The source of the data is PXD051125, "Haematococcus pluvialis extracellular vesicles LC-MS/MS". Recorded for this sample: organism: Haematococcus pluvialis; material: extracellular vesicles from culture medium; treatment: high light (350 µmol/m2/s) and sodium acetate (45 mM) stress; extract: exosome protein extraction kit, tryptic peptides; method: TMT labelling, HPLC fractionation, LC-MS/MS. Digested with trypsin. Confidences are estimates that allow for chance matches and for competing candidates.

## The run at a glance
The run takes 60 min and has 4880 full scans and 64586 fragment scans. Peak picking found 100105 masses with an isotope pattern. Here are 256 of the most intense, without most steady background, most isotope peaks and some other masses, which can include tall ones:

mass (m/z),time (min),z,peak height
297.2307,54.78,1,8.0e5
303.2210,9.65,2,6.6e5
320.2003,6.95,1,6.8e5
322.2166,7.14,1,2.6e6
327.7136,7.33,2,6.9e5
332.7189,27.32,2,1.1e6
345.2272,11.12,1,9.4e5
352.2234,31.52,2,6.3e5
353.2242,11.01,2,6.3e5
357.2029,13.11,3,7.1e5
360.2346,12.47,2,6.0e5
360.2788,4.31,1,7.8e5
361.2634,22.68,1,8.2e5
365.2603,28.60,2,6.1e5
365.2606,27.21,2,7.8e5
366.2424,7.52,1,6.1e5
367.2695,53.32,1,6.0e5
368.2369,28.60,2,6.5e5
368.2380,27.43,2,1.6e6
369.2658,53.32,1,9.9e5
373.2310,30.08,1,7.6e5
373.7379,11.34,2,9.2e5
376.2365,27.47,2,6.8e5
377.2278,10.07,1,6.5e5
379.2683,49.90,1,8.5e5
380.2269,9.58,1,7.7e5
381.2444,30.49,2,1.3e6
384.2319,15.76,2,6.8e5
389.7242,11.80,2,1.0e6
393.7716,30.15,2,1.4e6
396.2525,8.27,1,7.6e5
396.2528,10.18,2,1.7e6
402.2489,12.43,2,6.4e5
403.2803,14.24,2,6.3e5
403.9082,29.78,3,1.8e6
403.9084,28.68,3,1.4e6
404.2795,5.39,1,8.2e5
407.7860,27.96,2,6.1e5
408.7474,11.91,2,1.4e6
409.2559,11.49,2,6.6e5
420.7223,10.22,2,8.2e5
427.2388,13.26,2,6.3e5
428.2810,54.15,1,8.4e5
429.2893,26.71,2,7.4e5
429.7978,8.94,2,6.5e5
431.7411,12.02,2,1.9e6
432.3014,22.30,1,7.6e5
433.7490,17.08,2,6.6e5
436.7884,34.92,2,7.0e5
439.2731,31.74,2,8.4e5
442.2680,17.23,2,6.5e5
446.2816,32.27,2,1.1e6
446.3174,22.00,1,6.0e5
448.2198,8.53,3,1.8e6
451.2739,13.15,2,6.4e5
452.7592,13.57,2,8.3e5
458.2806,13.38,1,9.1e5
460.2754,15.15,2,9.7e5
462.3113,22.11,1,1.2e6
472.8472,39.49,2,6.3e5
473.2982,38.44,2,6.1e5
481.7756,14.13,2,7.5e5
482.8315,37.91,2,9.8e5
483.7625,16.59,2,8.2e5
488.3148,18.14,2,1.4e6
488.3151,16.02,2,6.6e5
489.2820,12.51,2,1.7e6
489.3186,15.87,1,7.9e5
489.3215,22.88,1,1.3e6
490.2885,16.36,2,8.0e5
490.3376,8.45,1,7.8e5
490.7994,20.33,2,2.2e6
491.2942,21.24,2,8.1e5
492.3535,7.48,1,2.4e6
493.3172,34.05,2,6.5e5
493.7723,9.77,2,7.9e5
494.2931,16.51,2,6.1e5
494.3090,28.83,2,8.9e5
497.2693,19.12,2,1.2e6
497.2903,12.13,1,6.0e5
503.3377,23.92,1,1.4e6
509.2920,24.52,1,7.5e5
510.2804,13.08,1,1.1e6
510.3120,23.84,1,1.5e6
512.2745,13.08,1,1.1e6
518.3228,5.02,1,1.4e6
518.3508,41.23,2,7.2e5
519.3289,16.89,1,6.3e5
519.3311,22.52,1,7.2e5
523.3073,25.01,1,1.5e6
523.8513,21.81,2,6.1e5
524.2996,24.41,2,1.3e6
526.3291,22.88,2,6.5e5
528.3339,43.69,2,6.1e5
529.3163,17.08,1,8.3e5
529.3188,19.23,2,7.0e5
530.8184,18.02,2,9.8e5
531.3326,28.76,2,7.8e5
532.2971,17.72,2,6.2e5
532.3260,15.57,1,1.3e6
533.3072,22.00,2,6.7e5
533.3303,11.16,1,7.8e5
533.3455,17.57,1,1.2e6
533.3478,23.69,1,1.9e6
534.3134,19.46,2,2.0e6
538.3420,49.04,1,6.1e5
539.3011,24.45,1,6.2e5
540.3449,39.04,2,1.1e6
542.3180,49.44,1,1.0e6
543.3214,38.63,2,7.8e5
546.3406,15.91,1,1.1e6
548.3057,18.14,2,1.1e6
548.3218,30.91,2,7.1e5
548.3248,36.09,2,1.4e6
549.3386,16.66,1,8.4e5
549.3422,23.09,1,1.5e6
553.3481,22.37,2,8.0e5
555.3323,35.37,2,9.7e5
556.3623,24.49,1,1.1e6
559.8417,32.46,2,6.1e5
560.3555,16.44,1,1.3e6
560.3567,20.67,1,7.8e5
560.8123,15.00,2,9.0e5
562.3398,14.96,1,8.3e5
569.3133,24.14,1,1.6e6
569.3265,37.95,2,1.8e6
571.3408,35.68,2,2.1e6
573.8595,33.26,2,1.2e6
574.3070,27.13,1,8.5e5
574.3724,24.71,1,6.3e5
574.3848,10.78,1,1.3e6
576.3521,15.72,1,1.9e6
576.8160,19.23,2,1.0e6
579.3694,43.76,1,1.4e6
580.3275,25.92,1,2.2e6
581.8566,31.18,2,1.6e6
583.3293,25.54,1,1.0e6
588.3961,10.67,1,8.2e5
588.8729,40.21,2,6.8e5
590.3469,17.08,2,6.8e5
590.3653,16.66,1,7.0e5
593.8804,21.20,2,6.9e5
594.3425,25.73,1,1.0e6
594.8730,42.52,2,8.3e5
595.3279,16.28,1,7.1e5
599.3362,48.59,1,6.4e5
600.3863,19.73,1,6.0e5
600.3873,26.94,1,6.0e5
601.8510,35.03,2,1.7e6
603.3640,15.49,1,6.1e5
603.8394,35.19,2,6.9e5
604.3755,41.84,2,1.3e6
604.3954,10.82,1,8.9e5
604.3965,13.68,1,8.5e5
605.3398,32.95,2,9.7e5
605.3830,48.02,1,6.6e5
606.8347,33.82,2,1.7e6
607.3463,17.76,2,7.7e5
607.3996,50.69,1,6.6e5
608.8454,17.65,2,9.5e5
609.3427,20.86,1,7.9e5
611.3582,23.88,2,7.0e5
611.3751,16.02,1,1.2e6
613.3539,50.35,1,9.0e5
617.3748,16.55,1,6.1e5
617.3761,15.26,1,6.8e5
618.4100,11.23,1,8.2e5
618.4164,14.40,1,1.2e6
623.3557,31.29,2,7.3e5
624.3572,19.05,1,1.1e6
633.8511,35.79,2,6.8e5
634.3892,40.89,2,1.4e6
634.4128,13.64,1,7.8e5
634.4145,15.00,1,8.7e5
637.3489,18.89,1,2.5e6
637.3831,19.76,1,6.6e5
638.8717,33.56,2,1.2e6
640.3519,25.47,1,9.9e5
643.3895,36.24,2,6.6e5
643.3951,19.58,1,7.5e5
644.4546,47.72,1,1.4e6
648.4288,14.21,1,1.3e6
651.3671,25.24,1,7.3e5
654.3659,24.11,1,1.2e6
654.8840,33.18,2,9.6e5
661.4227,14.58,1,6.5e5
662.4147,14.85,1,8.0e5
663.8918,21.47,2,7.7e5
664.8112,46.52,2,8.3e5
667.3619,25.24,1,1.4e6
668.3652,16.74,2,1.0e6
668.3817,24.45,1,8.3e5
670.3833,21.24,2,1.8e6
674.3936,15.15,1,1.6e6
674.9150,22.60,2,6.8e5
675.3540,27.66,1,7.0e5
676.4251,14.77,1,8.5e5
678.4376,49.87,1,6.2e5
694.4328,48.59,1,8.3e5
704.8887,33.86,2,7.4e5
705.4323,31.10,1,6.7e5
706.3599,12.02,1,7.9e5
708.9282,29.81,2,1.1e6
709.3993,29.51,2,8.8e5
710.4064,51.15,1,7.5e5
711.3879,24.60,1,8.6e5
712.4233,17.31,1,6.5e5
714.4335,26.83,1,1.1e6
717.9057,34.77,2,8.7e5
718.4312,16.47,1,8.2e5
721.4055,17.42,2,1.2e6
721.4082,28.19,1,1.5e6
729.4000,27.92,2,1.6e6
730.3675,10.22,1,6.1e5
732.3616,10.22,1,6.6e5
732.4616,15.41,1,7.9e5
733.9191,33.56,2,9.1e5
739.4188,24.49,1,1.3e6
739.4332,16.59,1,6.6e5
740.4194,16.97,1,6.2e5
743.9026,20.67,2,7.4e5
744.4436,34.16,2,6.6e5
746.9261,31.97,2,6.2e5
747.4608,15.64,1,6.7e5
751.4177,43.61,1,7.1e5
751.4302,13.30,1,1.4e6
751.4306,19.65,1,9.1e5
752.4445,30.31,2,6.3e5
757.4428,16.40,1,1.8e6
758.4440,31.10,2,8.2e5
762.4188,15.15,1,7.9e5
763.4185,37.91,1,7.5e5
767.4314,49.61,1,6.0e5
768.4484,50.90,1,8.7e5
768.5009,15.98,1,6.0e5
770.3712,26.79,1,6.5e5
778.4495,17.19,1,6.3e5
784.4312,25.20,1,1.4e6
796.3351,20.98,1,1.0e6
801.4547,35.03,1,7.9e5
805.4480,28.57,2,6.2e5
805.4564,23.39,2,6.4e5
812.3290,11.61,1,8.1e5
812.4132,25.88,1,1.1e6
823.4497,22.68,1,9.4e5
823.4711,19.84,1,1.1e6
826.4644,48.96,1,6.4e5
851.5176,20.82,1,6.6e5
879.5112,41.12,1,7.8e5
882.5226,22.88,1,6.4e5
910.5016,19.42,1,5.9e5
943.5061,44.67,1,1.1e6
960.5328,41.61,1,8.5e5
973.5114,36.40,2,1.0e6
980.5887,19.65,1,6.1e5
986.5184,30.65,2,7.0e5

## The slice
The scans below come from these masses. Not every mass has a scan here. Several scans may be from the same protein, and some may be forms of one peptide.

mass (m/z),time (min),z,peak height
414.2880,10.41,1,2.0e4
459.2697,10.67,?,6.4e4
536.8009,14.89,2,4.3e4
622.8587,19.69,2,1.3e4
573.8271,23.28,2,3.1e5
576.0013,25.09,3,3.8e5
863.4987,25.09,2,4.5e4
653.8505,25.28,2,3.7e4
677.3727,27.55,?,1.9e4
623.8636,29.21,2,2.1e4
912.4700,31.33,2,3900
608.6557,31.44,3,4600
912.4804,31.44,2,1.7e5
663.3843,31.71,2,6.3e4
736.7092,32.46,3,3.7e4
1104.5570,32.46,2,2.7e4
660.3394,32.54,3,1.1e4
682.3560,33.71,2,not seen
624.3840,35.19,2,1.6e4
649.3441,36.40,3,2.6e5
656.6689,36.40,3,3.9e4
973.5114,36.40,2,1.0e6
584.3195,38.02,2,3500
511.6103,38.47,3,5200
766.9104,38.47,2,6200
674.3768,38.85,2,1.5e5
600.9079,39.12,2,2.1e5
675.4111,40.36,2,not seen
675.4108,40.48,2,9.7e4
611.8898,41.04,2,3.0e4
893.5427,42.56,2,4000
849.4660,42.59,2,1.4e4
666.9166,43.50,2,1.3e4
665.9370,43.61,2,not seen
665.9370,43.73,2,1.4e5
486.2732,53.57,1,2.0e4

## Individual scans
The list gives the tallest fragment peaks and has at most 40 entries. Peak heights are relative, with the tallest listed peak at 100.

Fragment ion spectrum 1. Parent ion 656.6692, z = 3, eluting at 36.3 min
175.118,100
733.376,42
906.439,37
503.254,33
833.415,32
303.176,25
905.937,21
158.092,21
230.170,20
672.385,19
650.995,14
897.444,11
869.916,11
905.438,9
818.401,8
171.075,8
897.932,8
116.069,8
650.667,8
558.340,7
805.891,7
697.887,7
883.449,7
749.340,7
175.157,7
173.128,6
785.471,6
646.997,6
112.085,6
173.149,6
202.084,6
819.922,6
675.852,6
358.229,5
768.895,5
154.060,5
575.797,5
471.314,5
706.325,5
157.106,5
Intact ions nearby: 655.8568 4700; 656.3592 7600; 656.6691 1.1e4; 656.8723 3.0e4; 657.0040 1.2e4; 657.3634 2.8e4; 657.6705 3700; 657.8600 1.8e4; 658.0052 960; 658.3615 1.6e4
Candidate: no peptide assigned

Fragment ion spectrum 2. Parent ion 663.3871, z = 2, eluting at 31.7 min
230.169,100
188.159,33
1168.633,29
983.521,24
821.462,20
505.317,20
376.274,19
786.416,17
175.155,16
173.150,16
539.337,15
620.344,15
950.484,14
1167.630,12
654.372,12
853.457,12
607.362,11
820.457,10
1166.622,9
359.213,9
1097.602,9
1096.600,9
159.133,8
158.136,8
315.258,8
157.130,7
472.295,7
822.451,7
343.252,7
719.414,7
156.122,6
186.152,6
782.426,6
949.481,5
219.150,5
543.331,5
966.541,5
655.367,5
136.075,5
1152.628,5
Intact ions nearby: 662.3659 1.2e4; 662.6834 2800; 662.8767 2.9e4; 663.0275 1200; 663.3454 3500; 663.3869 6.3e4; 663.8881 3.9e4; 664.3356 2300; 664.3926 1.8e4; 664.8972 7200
Candidate: (tmt)-IYTVDEK(tmt)
Conf.: 99%
Matched peaks: y1 (376.274), y2 (505.317), y3 (620.344), y4 (719.414), y5 (820.457), y6 (983.521), b1 (343.252), b3 (607.362), b5 (821.462), a1 (315.258), Y immonium (136.075), cleaved tag (230.169)

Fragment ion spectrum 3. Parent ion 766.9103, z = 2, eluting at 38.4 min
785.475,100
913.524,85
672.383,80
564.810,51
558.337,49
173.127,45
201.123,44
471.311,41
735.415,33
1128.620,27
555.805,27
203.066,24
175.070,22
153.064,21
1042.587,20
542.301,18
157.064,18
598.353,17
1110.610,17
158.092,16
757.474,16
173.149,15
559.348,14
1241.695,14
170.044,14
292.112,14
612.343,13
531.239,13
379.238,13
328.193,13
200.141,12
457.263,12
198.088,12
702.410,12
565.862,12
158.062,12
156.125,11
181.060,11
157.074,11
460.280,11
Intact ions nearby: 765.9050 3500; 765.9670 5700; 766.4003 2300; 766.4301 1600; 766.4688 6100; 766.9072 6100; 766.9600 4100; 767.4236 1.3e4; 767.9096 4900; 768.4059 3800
Candidate: (tmt)-QISNLQQSISDA
Conf.: 99%
Matched peaks: y3 (292.112), b2 (471.311), b3 (558.337), b4 (672.383), b6 (913.524), b8 (1128.620), b9 (1241.695), b8-H2O (1110.610), int. IS-CO (173.127), int. SD-CO (175.070), int. IS (201.123), int. SD (203.066)

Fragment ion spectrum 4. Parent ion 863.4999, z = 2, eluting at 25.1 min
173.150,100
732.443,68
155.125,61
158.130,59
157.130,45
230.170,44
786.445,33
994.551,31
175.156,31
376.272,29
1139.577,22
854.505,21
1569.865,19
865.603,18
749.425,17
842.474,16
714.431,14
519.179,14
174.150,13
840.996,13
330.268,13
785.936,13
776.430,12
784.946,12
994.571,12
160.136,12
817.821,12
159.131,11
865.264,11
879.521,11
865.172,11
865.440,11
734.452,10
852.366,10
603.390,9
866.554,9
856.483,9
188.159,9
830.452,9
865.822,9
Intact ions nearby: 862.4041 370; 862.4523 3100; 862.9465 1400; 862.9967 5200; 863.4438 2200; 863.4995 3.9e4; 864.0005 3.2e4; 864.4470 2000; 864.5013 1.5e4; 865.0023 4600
Candidate: (tmt)-K(tmt)YEDEINK(tmt)
Conf.: 98%
Matched peaks: y1 (376.272), y3 (603.390), y4 (732.443), y7 (1139.577), b3 (879.521), b4 (994.551), y4-H2O (714.431), y5-NH3 (830.452), parent-H2O 2+ (854.505), cleaved tag (230.170)

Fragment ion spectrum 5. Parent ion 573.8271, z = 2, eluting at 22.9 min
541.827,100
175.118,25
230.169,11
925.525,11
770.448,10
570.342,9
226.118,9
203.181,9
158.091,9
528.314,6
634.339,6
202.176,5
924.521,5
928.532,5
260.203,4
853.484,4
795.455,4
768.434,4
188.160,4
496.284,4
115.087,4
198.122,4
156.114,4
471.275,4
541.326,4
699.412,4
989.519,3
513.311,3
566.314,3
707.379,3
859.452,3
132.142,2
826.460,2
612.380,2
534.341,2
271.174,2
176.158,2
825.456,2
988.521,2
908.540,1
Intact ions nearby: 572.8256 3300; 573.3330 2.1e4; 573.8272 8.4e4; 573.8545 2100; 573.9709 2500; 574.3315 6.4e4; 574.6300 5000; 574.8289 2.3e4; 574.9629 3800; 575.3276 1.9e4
Candidate: (tmt)-M(ox)ASVPQIR
Conf.: 99%
Matched peaks: y1 (175.118), y4 (513.311), y5 (612.380), y6 (699.412), y7 (770.448), b4 (634.339), b6 (859.452), y1-NH3 (158.091), y2-NH3 (271.174), y4-NH3 (496.284), b3-CH4SO (471.275), b4-CH4SO (570.342), b6-CH4SO (795.455), b7-CH4SO (908.540), parent-CH4SO 2+ (541.827), cleaved tag (230.169)

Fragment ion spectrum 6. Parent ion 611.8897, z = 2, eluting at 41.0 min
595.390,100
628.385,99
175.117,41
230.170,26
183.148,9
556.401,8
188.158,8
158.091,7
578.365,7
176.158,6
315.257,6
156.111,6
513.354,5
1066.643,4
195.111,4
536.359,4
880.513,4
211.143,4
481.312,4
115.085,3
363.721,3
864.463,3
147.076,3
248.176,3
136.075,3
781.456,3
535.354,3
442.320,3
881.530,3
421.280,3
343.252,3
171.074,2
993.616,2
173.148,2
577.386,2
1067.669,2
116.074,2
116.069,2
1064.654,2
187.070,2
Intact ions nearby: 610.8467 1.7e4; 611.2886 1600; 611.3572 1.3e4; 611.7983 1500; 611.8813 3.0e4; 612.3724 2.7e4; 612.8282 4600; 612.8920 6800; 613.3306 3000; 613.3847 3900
Candidate: (tmt)-IVADPPLLR
Conf.: 99%
Matched peaks: y1 (175.117), y5 (595.390), y7 (781.456), y8 (880.513), b1 (343.252), b2 (442.320), b3 (513.354), b4 (628.385), y1-NH3 (158.091), y4-NH3 (481.312), y5-NH3 (578.365), a1 (315.257), int. PL-CO (183.148), int. AD (187.070), int. PP (195.111), int. PL (211.143), int. PPLL (421.280), cleaved tag (230.170)

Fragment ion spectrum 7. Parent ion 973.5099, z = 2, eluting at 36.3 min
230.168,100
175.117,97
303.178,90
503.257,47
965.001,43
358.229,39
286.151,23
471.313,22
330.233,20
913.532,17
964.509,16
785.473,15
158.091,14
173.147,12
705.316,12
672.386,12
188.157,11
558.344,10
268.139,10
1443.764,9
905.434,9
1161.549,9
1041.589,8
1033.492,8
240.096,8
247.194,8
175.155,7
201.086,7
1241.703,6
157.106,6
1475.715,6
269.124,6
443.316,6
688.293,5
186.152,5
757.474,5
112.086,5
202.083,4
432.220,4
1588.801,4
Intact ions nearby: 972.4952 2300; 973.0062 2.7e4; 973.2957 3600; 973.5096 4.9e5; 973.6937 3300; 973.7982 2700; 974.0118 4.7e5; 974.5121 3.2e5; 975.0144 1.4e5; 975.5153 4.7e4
Relative to scan 3, the neutral mass is about 413.20 Da heavier. The peaks in common include that scan's b2, b3, b4, b6 and b9. Shifted by that mass: scan 3's y3 to 705.316 (y6 here).
Candidate: (tmt)-QISNLQQSISDAEQR
Conf.: 99%
Matched peaks: y1 (175.117), y2 (303.178), y3 (432.220), y4 (503.257), y6 (705.316), y8 (905.434), y9 (1033.492), y10 (1161.549), y13 (1475.715), y14 (1588.801), b1 (358.229), b2 (471.313), b3 (558.344), b4 (672.386), b5 (785.473), b6 (913.532), b7 (1041.589), b9 (1241.703), b11 (1443.764), y1-NH3 (158.091), y2-NH3 (286.151), y6-NH3 (688.293), a1 (330.233), a2 (443.316), a5 (757.474), parent-H2O 2+ (964.509), parent-NH3 2+ (965.001), int. AE (201.086), int. SN (202.083), R-NH3 immonium (112.086), cleaved tag (230.168)

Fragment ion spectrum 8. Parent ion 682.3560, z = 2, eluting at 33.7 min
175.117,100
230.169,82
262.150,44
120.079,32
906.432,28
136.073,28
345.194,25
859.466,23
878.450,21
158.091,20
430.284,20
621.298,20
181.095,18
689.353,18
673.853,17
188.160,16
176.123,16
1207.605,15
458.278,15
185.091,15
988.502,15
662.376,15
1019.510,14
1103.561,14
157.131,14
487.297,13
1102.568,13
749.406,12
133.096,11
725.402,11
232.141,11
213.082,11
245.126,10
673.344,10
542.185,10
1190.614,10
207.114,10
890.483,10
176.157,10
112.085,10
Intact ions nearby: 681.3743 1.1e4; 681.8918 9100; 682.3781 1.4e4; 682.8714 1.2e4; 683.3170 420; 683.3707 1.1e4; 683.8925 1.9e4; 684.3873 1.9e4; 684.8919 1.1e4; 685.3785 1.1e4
Candidate: (tmt)-DLPTSFPDSR
Conf.: 99%
Matched peaks: y1 (175.117), y2 (262.150), y5 (621.298), y8 (906.432), y9 (1019.510), b1 (345.194), b2 (458.278), b6 (890.483), b8 (1102.568), y1-NH3 (158.091), y2-NH3 (245.126), b5-H2O (725.402), a2 (430.284), parent-H2O 2+ (673.344), parent-NH3 2+ (673.853), F immonium (120.079), cleaved tag (230.169)

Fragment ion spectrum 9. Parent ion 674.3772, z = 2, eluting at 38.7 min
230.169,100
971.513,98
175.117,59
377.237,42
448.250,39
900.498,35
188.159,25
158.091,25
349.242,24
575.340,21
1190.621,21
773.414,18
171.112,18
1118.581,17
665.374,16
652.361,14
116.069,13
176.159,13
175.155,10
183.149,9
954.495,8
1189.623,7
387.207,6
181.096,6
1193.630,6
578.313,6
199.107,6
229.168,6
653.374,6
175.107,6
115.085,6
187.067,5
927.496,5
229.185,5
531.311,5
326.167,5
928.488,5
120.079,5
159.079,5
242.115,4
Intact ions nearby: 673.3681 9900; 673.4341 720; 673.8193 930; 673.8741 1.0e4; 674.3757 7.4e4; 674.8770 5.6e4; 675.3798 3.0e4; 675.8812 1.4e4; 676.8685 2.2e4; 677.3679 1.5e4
Candidate: (tmt)-FPTPLDATTR
Conf.: 90%
Matched peaks: y1 (175.117), y4 (448.250), y7 (773.414), y7 2+ (387.207), y9 (971.513), b1 (377.237), b3 (575.340), b6 (900.498), y1-NH3 (158.091), y9-NH3 (954.495), a1 (349.242), parent-H2O 2+ (665.374), int. PT-CO (171.112), int. PT-H2O (181.096), int. PT (199.107), int. PLD (326.167), F immonium (120.079), cleaved tag (230.169)

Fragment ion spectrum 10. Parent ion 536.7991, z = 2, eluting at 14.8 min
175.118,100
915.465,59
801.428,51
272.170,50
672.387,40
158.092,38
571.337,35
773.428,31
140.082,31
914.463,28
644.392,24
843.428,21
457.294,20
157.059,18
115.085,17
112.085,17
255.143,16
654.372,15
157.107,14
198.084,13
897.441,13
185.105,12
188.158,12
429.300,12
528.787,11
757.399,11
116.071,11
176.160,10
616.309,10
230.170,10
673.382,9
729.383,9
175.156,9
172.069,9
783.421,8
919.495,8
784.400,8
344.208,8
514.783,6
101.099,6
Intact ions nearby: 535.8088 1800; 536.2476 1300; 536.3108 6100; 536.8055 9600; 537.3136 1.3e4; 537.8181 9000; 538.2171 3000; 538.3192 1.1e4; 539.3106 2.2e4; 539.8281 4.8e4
Candidate: (tmt)-NLNTEPR
Conf.: 85%
Also possible: none of these (prob. 15%)
Matched peaks: y1 (175.118), y2 (272.170), y5 (616.309), y6 (729.383), b1 (344.208), b2 (457.294), b3 (571.337), b4 (672.387), b5 (801.428), y1-H2O (157.107), y1-NH3 (158.092), y2-NH3 (255.143), b4-H2O (654.372), b5-H2O (783.421), b5-NH3 (784.400), a2 (429.300), a4 (644.392), a5 (773.428), R-NH3 immonium (112.085), cleaved tag (230.170)

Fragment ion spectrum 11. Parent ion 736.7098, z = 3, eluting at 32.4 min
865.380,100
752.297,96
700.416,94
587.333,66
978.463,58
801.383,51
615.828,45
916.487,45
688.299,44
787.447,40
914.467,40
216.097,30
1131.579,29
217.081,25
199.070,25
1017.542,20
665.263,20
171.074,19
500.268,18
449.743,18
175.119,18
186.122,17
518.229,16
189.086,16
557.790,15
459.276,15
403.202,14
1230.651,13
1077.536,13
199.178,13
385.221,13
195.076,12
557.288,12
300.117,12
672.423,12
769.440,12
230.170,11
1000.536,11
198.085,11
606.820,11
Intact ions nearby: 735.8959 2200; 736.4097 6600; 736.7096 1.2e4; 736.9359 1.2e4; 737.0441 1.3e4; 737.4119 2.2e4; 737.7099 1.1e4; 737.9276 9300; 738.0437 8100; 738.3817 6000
Candidate: (tmt)-QTQISETNVILSM(ox)DNNR
Conf.: 99%
Matched peaks: y1 (175.119), y3 (403.202), y4 (518.229), y5 (665.263), y6 (752.297), y7 (865.380), y8 (978.463), y9 (1077.536), b2 (459.276), b3 (587.333), b4 (700.416), b5 (787.447), b6 (916.487), b7 (1017.542), b8 (1131.579), b9 (1230.651), y6-CH4SO (688.299), y7-CH4SO (801.383), y8-CH4SO (914.467), b5-H2O (769.440), a4 (672.423), int. SE-CO (189.086), int. TN-H2O (198.085), int. SE-H2O (199.070), int. TN (216.097), int. SE (217.081), cleaved tag (230.170)

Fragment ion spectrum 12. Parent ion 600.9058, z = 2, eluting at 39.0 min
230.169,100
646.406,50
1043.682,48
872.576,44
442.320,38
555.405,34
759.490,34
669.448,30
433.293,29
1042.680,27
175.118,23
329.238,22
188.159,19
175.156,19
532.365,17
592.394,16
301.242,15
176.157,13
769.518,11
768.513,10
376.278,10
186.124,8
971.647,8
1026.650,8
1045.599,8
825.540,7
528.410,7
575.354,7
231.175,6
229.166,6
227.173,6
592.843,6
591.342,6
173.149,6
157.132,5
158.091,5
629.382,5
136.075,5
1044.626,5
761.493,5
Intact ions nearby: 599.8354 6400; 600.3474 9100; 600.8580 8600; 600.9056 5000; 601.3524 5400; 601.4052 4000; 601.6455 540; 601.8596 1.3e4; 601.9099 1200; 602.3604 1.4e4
Candidate: (tmt)-VLLNVGK(tmt)
Conf.: 99%
Matched peaks: y1 (376.278), y2 (433.293), y3 (532.365), y4 (646.406), y5 (759.490), y6 (872.576), b1 (329.238), b2 (442.320), b3 (555.405), b4 (669.448), b5 (768.513), b6 (825.540), y4-NH3 (629.382), a1 (301.242), parent-NH3 2+ (592.394), int. LL (227.173), cleaved tag (230.169), cleaved tag isotope (231.175)

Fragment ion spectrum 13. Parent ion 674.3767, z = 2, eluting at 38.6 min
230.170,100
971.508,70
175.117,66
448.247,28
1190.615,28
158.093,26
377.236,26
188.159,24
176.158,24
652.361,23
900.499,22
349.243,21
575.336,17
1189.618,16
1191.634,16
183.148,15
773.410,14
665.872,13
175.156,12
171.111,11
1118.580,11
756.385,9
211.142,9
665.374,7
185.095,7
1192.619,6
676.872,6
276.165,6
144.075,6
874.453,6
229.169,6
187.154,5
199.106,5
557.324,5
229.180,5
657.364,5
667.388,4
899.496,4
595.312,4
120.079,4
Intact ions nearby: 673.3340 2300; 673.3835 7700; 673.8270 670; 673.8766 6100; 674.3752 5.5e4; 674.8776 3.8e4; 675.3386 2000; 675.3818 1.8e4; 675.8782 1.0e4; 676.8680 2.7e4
The same precursor as scan 9 and at about the same time. Recurring here: that scan's b1, b3, b6, y1, y4, y7 and y9.
Candidate: (tmt)-FPTPLDATTR
Conf.: 99%
Matched peaks: y1 (175.117), y2 (276.165), y4 (448.247), y7 (773.410), y8 (874.453), y9 (971.508), b1 (377.236), b3 (575.336), b6 (900.499), y1-NH3 (158.093), y7-NH3 (756.385), b3-H2O (557.324), a1 (349.243), parent-H2O 2+ (665.374), int. PT-CO (171.111), int. PL-CO (183.148), int. PT (199.106), int. PL (211.142), F immonium (120.079), cleaved tag (230.170)

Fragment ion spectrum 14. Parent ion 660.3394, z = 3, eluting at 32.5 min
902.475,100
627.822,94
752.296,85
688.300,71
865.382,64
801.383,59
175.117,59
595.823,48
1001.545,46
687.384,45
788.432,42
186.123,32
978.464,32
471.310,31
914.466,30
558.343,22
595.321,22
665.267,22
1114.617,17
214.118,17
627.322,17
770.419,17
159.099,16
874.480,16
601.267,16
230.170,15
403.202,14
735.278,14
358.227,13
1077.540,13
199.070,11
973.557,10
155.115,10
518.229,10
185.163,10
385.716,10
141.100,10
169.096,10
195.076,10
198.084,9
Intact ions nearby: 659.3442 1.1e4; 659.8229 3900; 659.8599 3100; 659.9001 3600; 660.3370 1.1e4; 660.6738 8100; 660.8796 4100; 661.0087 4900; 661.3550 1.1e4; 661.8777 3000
Compared with scan 11, this peptide measures about 229.11 Da lighter. Shared peaks include that scan's y1, y3, y4, y5, y6, y7, y8 and y9. Moved by the same mass: scan 11's b3 to 358.227 (b1 here), b4 to 471.310 (b2 here), b5 to 558.343 (b3 here), b6 to 687.384 (b4 here), b7 to 788.432 (b5 here).
Candidate: (tmt)-QISETNVILSM(ox)DNNR
Conf.: 99%
Matched peaks: y1 (175.117), y3 (403.202), y4 (518.229), y5 (665.267), y6 (752.296), y7 (865.382), y8 (978.464), y9 (1077.540), b1 (358.227), b2 (471.310), b3 (558.343), b4 (687.384), b5 (788.432), b6 (902.475), b7 (1001.545), b8 (1114.617), y5-CH4SO (601.267), y6-CH4SO (688.300), y6-NH3 (735.278), y7-CH4SO (801.383), y8-CH4SO (914.466), b5-H2O (770.419), a6 (874.480), int. NV-CO (186.123), int. NV (214.118), cleaved tag (230.170)

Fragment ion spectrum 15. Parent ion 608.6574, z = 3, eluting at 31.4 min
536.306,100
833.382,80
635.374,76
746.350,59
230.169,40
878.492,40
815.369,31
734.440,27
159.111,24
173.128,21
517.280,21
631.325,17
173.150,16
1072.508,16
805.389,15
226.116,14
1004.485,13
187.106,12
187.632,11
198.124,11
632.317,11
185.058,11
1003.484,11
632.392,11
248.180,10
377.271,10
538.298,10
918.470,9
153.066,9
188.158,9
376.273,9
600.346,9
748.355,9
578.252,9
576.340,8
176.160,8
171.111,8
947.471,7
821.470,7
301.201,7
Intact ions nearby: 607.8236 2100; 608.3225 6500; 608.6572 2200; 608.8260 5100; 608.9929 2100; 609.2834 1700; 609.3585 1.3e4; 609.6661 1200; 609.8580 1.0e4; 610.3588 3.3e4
Candidate: (tmt)-ATDNDSIGSVVC(cam)K(tmt)
Conf.: 99%
Matched peaks: y1 (376.273), y2 (536.306), y3 (635.374), y4 (734.440), y5 (821.470), y6 (878.492), b3 (517.280), b4 (631.325), b5 (746.350), b6 (833.382), b8 (1003.484), b6-H2O (815.369), b9-H2O (1072.508), a6 (805.389), int. SV-CO (159.111), int. IG (171.111), int. SV (187.106), cleaved tag (230.169), b8 isotope (1004.485)

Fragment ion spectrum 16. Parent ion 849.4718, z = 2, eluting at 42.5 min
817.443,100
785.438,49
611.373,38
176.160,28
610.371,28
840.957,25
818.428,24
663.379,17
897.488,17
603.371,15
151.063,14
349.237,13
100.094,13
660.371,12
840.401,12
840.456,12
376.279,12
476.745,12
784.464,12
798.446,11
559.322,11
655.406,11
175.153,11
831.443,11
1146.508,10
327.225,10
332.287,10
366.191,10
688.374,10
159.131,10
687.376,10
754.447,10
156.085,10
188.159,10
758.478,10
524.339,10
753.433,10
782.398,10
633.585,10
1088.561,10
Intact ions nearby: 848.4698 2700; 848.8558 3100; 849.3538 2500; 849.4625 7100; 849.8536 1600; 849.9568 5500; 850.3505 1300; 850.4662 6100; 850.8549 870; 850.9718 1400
Candidate: (tmt)-TVEELTADSFK(tmt)
Conf.: 99%
Matched peaks: y1 (376.279), y3 (610.371), y6 (897.488), b3 (559.322), b4 (688.374), b8 (1088.561), a4 (660.371), parent-H2O 2+ (840.456), parent-NH3 2+ (840.957)

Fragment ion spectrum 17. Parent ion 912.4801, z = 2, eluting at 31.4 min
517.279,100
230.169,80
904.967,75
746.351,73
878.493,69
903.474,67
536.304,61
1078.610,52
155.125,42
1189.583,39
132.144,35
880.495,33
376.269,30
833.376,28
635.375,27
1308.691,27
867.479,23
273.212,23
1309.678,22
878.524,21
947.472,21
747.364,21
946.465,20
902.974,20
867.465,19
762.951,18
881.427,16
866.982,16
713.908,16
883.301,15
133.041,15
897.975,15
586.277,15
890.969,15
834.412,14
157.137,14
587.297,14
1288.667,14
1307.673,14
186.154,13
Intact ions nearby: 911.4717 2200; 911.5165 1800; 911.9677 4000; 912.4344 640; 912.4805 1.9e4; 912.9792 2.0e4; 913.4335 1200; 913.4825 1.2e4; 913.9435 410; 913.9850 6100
The same neutral mass as scan 15, at another charge and at about the same time. Shared peaks include scan 15's b3, b5, b6, y1, y2, y3 and y6.
Candidate: (tmt)-ATDNDSIGSVVC(cam)K(tmt)
Conf.: 99%
Matched peaks: y1 (376.269), y2 (536.304), y3 (635.375), y6 (878.493), y8 (1078.610), y10 (1307.673), b3 (517.279), b5 (746.351), b6 (833.376), b7 (946.465), b10 (1189.583), b11 (1288.667), a1 (273.212), parent-H2O 2+ (903.474), C(cam) immonium (133.041), cleaved tag (230.169), b7 isotope (947.472)

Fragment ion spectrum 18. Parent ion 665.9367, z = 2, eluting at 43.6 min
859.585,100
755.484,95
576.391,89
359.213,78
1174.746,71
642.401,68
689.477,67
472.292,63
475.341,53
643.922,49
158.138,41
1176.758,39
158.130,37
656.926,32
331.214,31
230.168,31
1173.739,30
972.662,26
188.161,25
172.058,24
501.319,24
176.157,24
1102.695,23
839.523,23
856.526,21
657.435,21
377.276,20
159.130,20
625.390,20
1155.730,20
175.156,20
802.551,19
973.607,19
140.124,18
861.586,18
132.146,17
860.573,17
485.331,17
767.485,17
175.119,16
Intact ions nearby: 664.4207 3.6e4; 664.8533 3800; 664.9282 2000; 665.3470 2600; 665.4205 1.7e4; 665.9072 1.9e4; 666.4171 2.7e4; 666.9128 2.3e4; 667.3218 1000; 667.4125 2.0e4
Candidate: (tmt)-ELGLITVK(tmt)
Conf.: 99%
Matched peaks: y2 (475.341), y3 (576.391), y4 (689.477), y5 (802.551), y6 (859.585), y7 (972.662), b1 (359.213), b2 (472.292), b4 (642.401), b5 (755.484), b6 (856.526), a1 (331.214), a3 (501.319), parent-H2O 2+ (656.926), parent-NH3 2+ (657.435), cleaved tag (230.168)

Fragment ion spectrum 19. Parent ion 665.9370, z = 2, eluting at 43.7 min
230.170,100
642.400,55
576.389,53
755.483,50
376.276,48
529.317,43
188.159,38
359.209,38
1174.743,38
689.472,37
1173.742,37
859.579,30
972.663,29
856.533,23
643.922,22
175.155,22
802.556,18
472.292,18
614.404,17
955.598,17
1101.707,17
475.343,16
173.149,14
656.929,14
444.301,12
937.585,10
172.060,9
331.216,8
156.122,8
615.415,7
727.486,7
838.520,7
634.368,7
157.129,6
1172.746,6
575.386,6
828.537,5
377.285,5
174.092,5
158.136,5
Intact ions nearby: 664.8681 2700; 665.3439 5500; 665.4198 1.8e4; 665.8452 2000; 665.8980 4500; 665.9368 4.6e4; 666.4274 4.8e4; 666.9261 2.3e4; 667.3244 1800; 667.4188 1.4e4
Same precursor as scan 18 and at about the same time. Shared peaks include that scan's b5, b6, y2, y3, y4, y5, y6 and y7.
Candidate: (tmt)-ELGLITVK(tmt)
Conf.: 99%
Matched peaks: y1 (376.276), y2 (475.343), y3 (576.389), y4 (689.472), y5 (802.556), y6 (859.579), y7 (972.663), b1 (359.209), b2 (472.292), b3 (529.317), b4 (642.400), b5 (755.483), b6 (856.533), b7 (955.598), b6-H2O (838.520), b7-H2O (937.585), a1 (331.216), a2 (444.301), a4 (614.404), a5 (727.486), a6 (828.537), parent-H2O 2+ (656.929), cleaved tag (230.170)

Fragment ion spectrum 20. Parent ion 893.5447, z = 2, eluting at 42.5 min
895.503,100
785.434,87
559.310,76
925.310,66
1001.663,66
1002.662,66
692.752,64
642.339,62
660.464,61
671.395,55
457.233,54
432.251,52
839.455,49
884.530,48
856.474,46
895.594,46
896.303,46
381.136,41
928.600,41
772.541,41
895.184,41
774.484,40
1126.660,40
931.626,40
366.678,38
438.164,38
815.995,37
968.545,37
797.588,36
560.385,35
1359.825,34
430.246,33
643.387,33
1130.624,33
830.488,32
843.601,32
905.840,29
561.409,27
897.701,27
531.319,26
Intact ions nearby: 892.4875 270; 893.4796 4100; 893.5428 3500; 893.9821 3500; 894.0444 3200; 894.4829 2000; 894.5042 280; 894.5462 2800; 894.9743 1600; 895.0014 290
Candidate: (tmt)-AEQLNASAIVLAK(tmt)
Conf.: 98%
Matched peaks: y5 (772.541), y6 (843.601), y8 (1001.663), b2 (430.246), b4 (671.395), b5 (785.434), b6 (856.474), b6-NH3 (839.455), parent-H2O 2+ (884.530), y8 isotope (1002.662)

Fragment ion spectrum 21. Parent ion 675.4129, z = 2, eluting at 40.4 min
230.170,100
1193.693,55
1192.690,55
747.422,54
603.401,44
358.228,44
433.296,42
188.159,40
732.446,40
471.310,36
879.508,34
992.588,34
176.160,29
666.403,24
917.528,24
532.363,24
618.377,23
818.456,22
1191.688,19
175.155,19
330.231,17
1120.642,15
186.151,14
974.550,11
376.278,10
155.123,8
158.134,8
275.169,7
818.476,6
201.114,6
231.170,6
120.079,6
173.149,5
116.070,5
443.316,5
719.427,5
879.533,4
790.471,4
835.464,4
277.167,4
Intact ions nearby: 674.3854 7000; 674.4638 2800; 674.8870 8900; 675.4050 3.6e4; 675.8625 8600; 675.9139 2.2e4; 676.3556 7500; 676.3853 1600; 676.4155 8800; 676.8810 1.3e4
Candidate: (tmt)-QLFEAVGK(tmt)
Conf.: 99%
Matched peaks: y1 (376.278), y2 (433.296), y3 (532.363), y4 (603.401), y5 (732.446), y6 (879.508), y7 (992.588), b1 (358.228), b2 (471.310), b3 (618.377), b4 (747.422), b5 (818.456), b6 (917.528), b7 (974.550), a1 (330.231), a2 (443.316), a4 (719.427), parent-H2O 2+ (666.403), F immonium (120.079), cleaved tag (230.170)

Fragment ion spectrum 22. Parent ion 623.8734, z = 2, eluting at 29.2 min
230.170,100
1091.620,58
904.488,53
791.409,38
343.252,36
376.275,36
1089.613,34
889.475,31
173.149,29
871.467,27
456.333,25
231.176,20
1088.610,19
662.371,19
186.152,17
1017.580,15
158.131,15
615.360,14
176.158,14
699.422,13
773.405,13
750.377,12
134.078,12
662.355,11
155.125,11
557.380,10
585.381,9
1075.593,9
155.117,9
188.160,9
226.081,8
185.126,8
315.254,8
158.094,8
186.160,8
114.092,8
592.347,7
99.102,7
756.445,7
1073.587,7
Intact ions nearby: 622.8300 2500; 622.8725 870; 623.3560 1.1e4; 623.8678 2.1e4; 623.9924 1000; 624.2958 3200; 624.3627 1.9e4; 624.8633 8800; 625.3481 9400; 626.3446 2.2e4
Candidate: (tmt)-LLENGDK(tmt)
Conf.: 99%
Matched peaks: y1 (376.275), y4 (662.371), y5 (791.409), y6 (904.488), b1 (343.252), b2 (456.333), b3 (585.381), b4 (699.422), b5 (756.445), b6 (871.467), y5-H2O (773.405), a1 (315.254), a3 (557.380), parent-NH3 2+ (615.360), cleaved tag (230.170)

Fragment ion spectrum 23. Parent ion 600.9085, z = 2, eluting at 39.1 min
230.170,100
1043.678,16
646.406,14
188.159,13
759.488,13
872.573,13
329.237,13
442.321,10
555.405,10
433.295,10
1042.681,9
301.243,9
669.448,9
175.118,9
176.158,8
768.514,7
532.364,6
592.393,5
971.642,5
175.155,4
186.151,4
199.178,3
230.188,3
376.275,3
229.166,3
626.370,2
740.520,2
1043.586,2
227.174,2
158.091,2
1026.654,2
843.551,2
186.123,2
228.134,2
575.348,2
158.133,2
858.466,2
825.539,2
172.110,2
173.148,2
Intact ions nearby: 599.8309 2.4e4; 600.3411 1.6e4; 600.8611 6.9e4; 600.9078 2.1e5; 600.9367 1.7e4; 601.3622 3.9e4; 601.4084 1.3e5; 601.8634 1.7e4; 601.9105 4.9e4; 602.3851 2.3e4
The same precursor as scan 12 and at about the same time. Shared peaks include that scan's b5, b6, y1, y2, y3, y4, y5 and y6.
Candidate: (tmt)-VLLNVGK(tmt)
Conf.: 99%
Matched peaks: y1 (376.275), y2 (433.295), y3 (532.364), y4 (646.406), y5 (759.488), y6 (872.573), b1 (329.237), b2 (442.321), b3 (555.405), b4 (669.448), b5 (768.514), b6 (825.539), a1 (301.243), a5 (740.520), parent-NH3 2+ (592.393), cleaved tag (230.170)

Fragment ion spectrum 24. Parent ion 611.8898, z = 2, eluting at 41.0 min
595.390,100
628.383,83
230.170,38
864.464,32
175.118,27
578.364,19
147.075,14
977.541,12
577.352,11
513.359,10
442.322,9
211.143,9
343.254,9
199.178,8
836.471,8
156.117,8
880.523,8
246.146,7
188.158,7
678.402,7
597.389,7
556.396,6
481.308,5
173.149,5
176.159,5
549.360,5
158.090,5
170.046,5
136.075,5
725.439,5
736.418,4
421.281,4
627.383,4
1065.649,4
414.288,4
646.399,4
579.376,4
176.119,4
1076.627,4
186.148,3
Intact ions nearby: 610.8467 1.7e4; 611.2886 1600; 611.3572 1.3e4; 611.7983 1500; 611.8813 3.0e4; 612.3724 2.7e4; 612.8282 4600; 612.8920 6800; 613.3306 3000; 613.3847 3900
The same precursor as scan 6 and at about the same time. The peaks in common include that scan's b1, b2, b3, b4, y1, y5 and y8.
Candidate: (tmt)-IVADPPLLR
Conf.: 99%
Matched peaks: y1 (175.118), y5 (595.390), y8 (880.523), b1 (343.254), b2 (442.322), b3 (513.359), b4 (628.383), b5 (725.439), y1-NH3 (158.090), y4-NH3 (481.308), y5-NH3 (578.364), int. PL (211.143), int. PPLL (421.281), cleaved tag (230.170), y1 isotope (176.119)

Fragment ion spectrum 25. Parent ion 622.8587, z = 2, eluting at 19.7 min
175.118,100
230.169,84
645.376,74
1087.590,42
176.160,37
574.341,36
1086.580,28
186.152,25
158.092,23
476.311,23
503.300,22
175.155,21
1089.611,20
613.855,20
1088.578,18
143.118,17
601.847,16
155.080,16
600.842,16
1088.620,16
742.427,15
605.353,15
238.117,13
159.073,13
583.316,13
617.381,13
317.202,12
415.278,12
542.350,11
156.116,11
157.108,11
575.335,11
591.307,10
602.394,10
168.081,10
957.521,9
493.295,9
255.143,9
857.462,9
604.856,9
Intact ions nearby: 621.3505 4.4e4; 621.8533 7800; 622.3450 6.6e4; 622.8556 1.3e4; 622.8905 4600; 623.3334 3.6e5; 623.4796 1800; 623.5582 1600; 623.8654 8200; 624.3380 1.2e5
Candidate: (tmt)-SSVAAPGTGIR
Conf.: 99%
Matched peaks: y1 (175.118), b1 (317.202), b3 (503.300), b4 (574.341), b5 (645.376), b6 (742.427), b9 (957.521), y1-H2O (157.108), y1-NH3 (158.092), y6-NH3 (583.316), a5 (617.381), parent-H2O 2+ (613.855), cleaved tag (230.169)

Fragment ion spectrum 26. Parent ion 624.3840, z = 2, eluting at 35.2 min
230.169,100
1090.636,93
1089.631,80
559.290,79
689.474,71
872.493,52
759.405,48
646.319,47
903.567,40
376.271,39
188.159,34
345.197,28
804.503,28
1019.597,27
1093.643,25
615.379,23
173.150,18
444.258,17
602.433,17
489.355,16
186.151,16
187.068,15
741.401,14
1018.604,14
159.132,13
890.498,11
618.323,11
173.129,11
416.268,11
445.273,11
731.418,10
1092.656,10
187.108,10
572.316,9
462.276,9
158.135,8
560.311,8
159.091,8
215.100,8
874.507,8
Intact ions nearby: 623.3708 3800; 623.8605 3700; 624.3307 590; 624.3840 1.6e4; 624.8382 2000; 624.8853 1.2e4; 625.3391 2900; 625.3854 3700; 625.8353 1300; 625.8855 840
Candidate: (tmt)-DVDSIIK(tmt)
Conf.: 99%
Matched peaks: y1 (376.271), y2 (489.355), y3 (602.433), y4 (689.474), y5 (804.503), y6 (903.567), b1 (345.197), b2 (444.258), b3 (559.290), b4 (646.319), b5 (759.405), b6 (872.493), b5-H2O (741.401), a2 (416.268), a4 (618.323), parent-H2O 2+ (615.379), int. VD-CO (187.108), int. VD (215.100), cleaved tag (230.169)

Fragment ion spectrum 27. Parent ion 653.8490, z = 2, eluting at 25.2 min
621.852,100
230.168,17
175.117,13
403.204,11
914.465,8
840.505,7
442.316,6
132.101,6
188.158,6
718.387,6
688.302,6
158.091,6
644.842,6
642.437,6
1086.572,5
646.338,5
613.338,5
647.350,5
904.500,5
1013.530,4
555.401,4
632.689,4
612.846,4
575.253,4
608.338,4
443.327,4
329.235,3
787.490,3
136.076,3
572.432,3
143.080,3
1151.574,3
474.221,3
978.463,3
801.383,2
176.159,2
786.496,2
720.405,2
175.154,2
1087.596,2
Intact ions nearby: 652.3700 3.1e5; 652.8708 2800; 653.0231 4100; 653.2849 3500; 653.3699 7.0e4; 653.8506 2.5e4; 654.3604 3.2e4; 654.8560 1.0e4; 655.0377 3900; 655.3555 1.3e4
Against scan 14, this peptide measures about 672.31 Da lighter. Recurring here: that scan's y1, y3 and y8. Shifted by that mass: scan 14's b7 to 329.235 (b1 here).
Candidate: (tmt)-VILSM(ox)DNNR
Conf.: 99%
Matched peaks: y1 (175.117), y3 (403.204), y8 (978.463), b1 (329.235), b2 (442.316), b3 (555.401), b4 (642.437), b6 (904.500), y1-NH3 (158.091), y7-CH4SO (801.383), y8-CH4SO (914.465), parent-CH4SO 2+ (621.852), parent-H2O 2+ (644.842), cleaved tag (230.168)

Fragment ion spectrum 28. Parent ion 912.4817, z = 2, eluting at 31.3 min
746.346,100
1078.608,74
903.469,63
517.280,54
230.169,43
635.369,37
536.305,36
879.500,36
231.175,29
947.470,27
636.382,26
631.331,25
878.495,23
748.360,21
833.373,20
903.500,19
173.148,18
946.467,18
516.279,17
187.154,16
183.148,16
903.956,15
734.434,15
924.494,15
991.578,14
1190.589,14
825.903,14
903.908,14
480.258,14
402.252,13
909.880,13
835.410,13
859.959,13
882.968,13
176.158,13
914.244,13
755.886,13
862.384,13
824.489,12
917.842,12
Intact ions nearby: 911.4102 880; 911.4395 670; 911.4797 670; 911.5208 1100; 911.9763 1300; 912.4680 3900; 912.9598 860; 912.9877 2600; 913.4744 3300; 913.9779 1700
The same neutral mass as scan 15, in a different charge state and at about the same time. Shared peaks include scan 15's b3, b4, b5, b6, y2, y3, y4 and y6.
Candidate: (tmt)-ATDNDSIGSVVC(cam)K(tmt)
Conf.: 99%
Matched peaks: y2 (536.305), y3 (635.369), y4 (734.434), y6 (878.495), y7 (991.578), y8 (1078.608), b2 (402.252), b3 (517.280), b4 (631.331), b5 (746.346), b6 (833.373), b7 (946.467), parent-H2O 2+ (903.469), parent-NH3 2+ (903.956), cleaved tag (230.169)

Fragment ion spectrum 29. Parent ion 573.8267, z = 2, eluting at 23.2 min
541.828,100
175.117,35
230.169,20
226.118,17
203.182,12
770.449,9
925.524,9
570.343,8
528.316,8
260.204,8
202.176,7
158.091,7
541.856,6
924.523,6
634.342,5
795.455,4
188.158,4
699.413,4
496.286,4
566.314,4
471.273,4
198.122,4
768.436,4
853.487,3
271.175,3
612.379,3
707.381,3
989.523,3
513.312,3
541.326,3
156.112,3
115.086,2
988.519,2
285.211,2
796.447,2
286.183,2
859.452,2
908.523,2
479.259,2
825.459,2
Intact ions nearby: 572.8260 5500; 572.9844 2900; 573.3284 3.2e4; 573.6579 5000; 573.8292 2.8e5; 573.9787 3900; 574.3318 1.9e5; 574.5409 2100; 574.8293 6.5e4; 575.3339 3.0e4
The same precursor as scan 5 and at about the same time. The peaks in common include scan 5's b4, b6, y1, y4, y5, y6 and y7.
Candidate: (tmt)-M(ox)ASVPQIR
Conf.: 99%
Matched peaks: y1 (175.117), y4 (513.312), y5 (612.379), y6 (699.413), y7 (770.449), b4 (634.342), b6 (859.452), y1-NH3 (158.091), y2-NH3 (271.175), y4-NH3 (496.286), b3-CH4SO (471.273), b4-CH4SO (570.343), b6-CH4SO (795.455), parent-CH4SO 2+ (541.828), cleaved tag (230.169)

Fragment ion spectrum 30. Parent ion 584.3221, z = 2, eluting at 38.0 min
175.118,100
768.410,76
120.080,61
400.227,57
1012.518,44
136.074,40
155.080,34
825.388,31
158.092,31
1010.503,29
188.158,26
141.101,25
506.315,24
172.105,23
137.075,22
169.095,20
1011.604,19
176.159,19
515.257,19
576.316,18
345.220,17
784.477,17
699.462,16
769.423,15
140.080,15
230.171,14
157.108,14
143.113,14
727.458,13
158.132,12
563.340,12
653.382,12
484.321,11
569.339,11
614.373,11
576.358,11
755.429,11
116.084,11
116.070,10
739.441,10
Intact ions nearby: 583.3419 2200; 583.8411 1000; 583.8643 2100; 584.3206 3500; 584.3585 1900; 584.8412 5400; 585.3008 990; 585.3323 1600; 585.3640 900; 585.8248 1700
Candidate: (tmt)-LYFDAPGR
Conf.: 98%
Matched peaks: y1 (175.118), y4 (400.227), y5 (515.257), y7 (825.388), b2 (506.315), b3 (653.382), b4 (768.410), y1-H2O (157.108), y1-NH3 (158.092), int. AP-CO (141.101), int. PG (155.080), int. AP (169.095), F immonium (120.080), Y immonium (136.074), cleaved tag (230.171)

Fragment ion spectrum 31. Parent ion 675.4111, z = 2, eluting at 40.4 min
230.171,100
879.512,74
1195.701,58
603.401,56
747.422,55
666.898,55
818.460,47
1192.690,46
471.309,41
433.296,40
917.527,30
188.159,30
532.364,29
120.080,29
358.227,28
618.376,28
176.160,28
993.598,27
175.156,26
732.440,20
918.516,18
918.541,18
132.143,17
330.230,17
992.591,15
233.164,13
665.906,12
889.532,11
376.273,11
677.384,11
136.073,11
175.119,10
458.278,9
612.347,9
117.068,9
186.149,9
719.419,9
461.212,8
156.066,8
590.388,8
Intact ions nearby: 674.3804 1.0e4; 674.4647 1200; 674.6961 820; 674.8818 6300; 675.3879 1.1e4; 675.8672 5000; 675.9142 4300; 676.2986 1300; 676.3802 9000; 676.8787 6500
Same precursor as scan 21 and at about the same time. Shared peaks include scan 21's b6, y1, y2, y3, y4, y5, y6 and y7.
Candidate: (tmt)-QLFEAVGK(tmt)
Conf.: 99%
Matched peaks: y1 (376.273), y2 (433.296), y3 (532.364), y4 (603.401), y5 (732.440), y6 (879.512), y7 (992.591), b1 (358.227), b2 (471.309), b3 (618.376), b4 (747.422), b5 (818.460), b6 (917.527), a1 (330.230), a3 (590.388), a6 (889.532), parent-NH3 2+ (666.898), F immonium (120.080), cleaved tag (230.171)

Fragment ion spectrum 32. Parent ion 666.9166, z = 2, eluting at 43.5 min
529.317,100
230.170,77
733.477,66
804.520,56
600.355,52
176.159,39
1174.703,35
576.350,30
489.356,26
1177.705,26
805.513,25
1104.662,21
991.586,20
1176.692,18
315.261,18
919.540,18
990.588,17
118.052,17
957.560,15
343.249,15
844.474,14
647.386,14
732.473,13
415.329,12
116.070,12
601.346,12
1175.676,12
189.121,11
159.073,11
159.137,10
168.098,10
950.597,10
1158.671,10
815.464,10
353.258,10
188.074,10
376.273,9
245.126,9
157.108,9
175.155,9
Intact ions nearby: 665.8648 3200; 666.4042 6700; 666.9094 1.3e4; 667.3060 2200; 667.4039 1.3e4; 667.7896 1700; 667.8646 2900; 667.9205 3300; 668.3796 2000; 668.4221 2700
Candidate: (tmt)-LADAPFIK(tmt)
Conf.: 99%
Matched peaks: y1 (376.273), y2 (489.356), y4 (733.477), y5 (804.520), y6 (919.540), y7 (990.588), b1 (343.249), b3 (529.317), b4 (600.355), b6 (844.474), b7 (957.560), a1 (315.261), int. PF (245.126), cleaved tag (230.170), y7 isotope (991.586)

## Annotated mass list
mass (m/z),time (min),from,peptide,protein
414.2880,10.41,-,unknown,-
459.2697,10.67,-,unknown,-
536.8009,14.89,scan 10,(tmt)-NLNTEPR,Methyltransferase (A0A699YVB1)
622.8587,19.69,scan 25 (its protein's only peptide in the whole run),(tmt)-SSVAAPGTGIR,Reverse transcriptase domain-containing protein (A0A699ZR94) (rests on one peptide)
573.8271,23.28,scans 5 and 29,(tmt)-M(ox)ASVPQIR,Glutathione S-transferase (A0A6A0ABJ0)
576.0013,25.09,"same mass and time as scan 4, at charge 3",(tmt)-K(tmt)YEDEINK(tmt),"KRT1 of Homo sapiens (or a close relative), a contaminant"
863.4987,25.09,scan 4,(tmt)-K(tmt)YEDEINK(tmt),"KRT1 of Homo sapiens (or a close relative), a contaminant"
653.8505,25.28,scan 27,(tmt)-VILSM(ox)DNNR,"KRT1 of Homo sapiens (or a close relative), a contaminant"
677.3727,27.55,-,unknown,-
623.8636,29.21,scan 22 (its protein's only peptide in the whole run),(tmt)-LLENGDK(tmt),NADH:ubiquinone oxidoreductase subunit 8 (A0A6A0A2X3) (rests on one peptide)
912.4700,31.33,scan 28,(tmt)-ATDNDSIGSVVC(cam)K(tmt),Methyltransferase (A0A699YVB1)
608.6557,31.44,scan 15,(tmt)-ATDNDSIGSVVC(cam)K(tmt),Methyltransferase (A0A699YVB1)
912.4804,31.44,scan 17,(tmt)-ATDNDSIGSVVC(cam)K(tmt),Methyltransferase (A0A699YVB1)
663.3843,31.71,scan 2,(tmt)-IYTVDEK(tmt),Pyrroline-5-carboxylate reductase (A0A6A0AAB9)
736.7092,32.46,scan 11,(tmt)-QTQISETNVILSM(ox)DNNR,"KRT1 of Homo sapiens (or a close relative), a contaminant"
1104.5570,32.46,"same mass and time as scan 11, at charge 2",(tmt)-QTQISETNVILSM(ox)DNNR,"KRT1 of Homo sapiens (or a close relative), a contaminant"
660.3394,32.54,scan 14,(tmt)-QISETNVILSM(ox)DNNR,"KRT1 of Homo sapiens (or a close relative), a contaminant"
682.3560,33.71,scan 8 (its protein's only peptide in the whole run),(tmt)-DLPTSFPDSR,Flagellar associated protein (A0A699ZCB1) (rests on one peptide)
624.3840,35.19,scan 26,(tmt)-DVDSIIK(tmt),ATPase AAA-type core domain-containing protein (A0A699YH22)
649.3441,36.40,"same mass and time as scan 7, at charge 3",(tmt)-QISNLQQSISDAEQR,"KRT1 of Homo sapiens (or a close relative), a contaminant"
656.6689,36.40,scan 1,unknown,-
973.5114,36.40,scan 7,(tmt)-QISNLQQSISDAEQR,"KRT1 of Homo sapiens (or a close relative), a contaminant"
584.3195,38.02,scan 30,(tmt)-LYFDAPGR,Glutathione S-transferase (A0A6A0ABJ0)
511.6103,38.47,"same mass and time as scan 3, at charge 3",(tmt)-QISNLQQSISDA,"KRT1 of Homo sapiens (or a close relative), a contaminant"
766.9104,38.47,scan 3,(tmt)-QISNLQQSISDA,"KRT1 of Homo sapiens (or a close relative), a contaminant"
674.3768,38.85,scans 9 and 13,(tmt)-FPTPLDATTR,Semialdhyde_dh domain-containing protein (A0A699YRL5)
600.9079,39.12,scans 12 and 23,(tmt)-VLLNVGK(tmt),Glutathione S-transferase (A0A6A0ABJ0)
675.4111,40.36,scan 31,(tmt)-QLFEAVGK(tmt),Pyrroline-5-carboxylate reductase (A0A6A0AAB9)
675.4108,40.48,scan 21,(tmt)-QLFEAVGK(tmt),Pyrroline-5-carboxylate reductase (A0A6A0AAB9)
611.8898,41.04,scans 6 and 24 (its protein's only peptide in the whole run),(tmt)-IVADPPLLR,Brefeldin a-inhibited guanine nucleotide-exchange protein 2-like (A0A699YUX2) (rests on one peptide)
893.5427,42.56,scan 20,(tmt)-AEQLNASAIVLAK(tmt),Methyltransferase (A0A699YVB1)
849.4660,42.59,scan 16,(tmt)-TVEELTADSFK(tmt),Semialdhyde_dh domain-containing protein (A0A699YRL5)
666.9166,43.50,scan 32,(tmt)-LADAPFIK(tmt),ATPase AAA-type core domain-containing protein (A0A699YH22)
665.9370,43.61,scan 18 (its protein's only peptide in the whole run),(tmt)-ELGLITVK(tmt),WW domain-containing protein (A0A699Z762) (rests on one peptide)
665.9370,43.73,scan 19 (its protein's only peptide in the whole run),(tmt)-ELGLITVK(tmt),WW domain-containing protein (A0A699Z762) (rests on one peptide)
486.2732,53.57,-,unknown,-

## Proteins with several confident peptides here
- Scans 2, 21 and 31: 2 peptides of Pyrroline-5-carboxylate reductase (HaLaN_28282, A0A6A0AAB9, Haematococcus lacustris). These scans cover residues 150-164 of its 270 residues.
- Scans 3, 4, 7, 11, 14 and 27: 6 peptides of Keratin, type II cytoskeletal 1 (KRT1, P04264, Homo sapiens), a common contaminant. These scans cover residues 269-276, 327-343 and 418-432 of its 644 residues.
- Scans 5, 12, 23, 29 and 30: 3 peptides of Glutathione S-transferase (HaLaN_28322, A0A6A0ABJ0, Haematococcus lacustris). These scans cover residues 8-15, 21-27 and 178-185 of its 206 residues.
- Scans 9, 13 and 16: 2 peptides of Semialdhyde_dh domain-containing protein (HaLaN_00252, A0A699YRL5, Haematococcus lacustris). These scans cover residues 20-30 and 278-287 of its 333 residues.
- Scans 10, 15, 17, 20 and 28: 3 peptides of Methyltransferase (HaLaN_10116, A0A699YVB1, Haematococcus lacustris). These scans cover residues 52-64, 66-78 and 155-161 of its 262 residues.
- Scans 26 and 32: 2 peptides of ATPase AAA-type core domain-containing protein (HaLaN_03492, A0A699YH22, Haematococcus lacustris). These scans cover residues 68-75 and 90-96 of its 175 residues.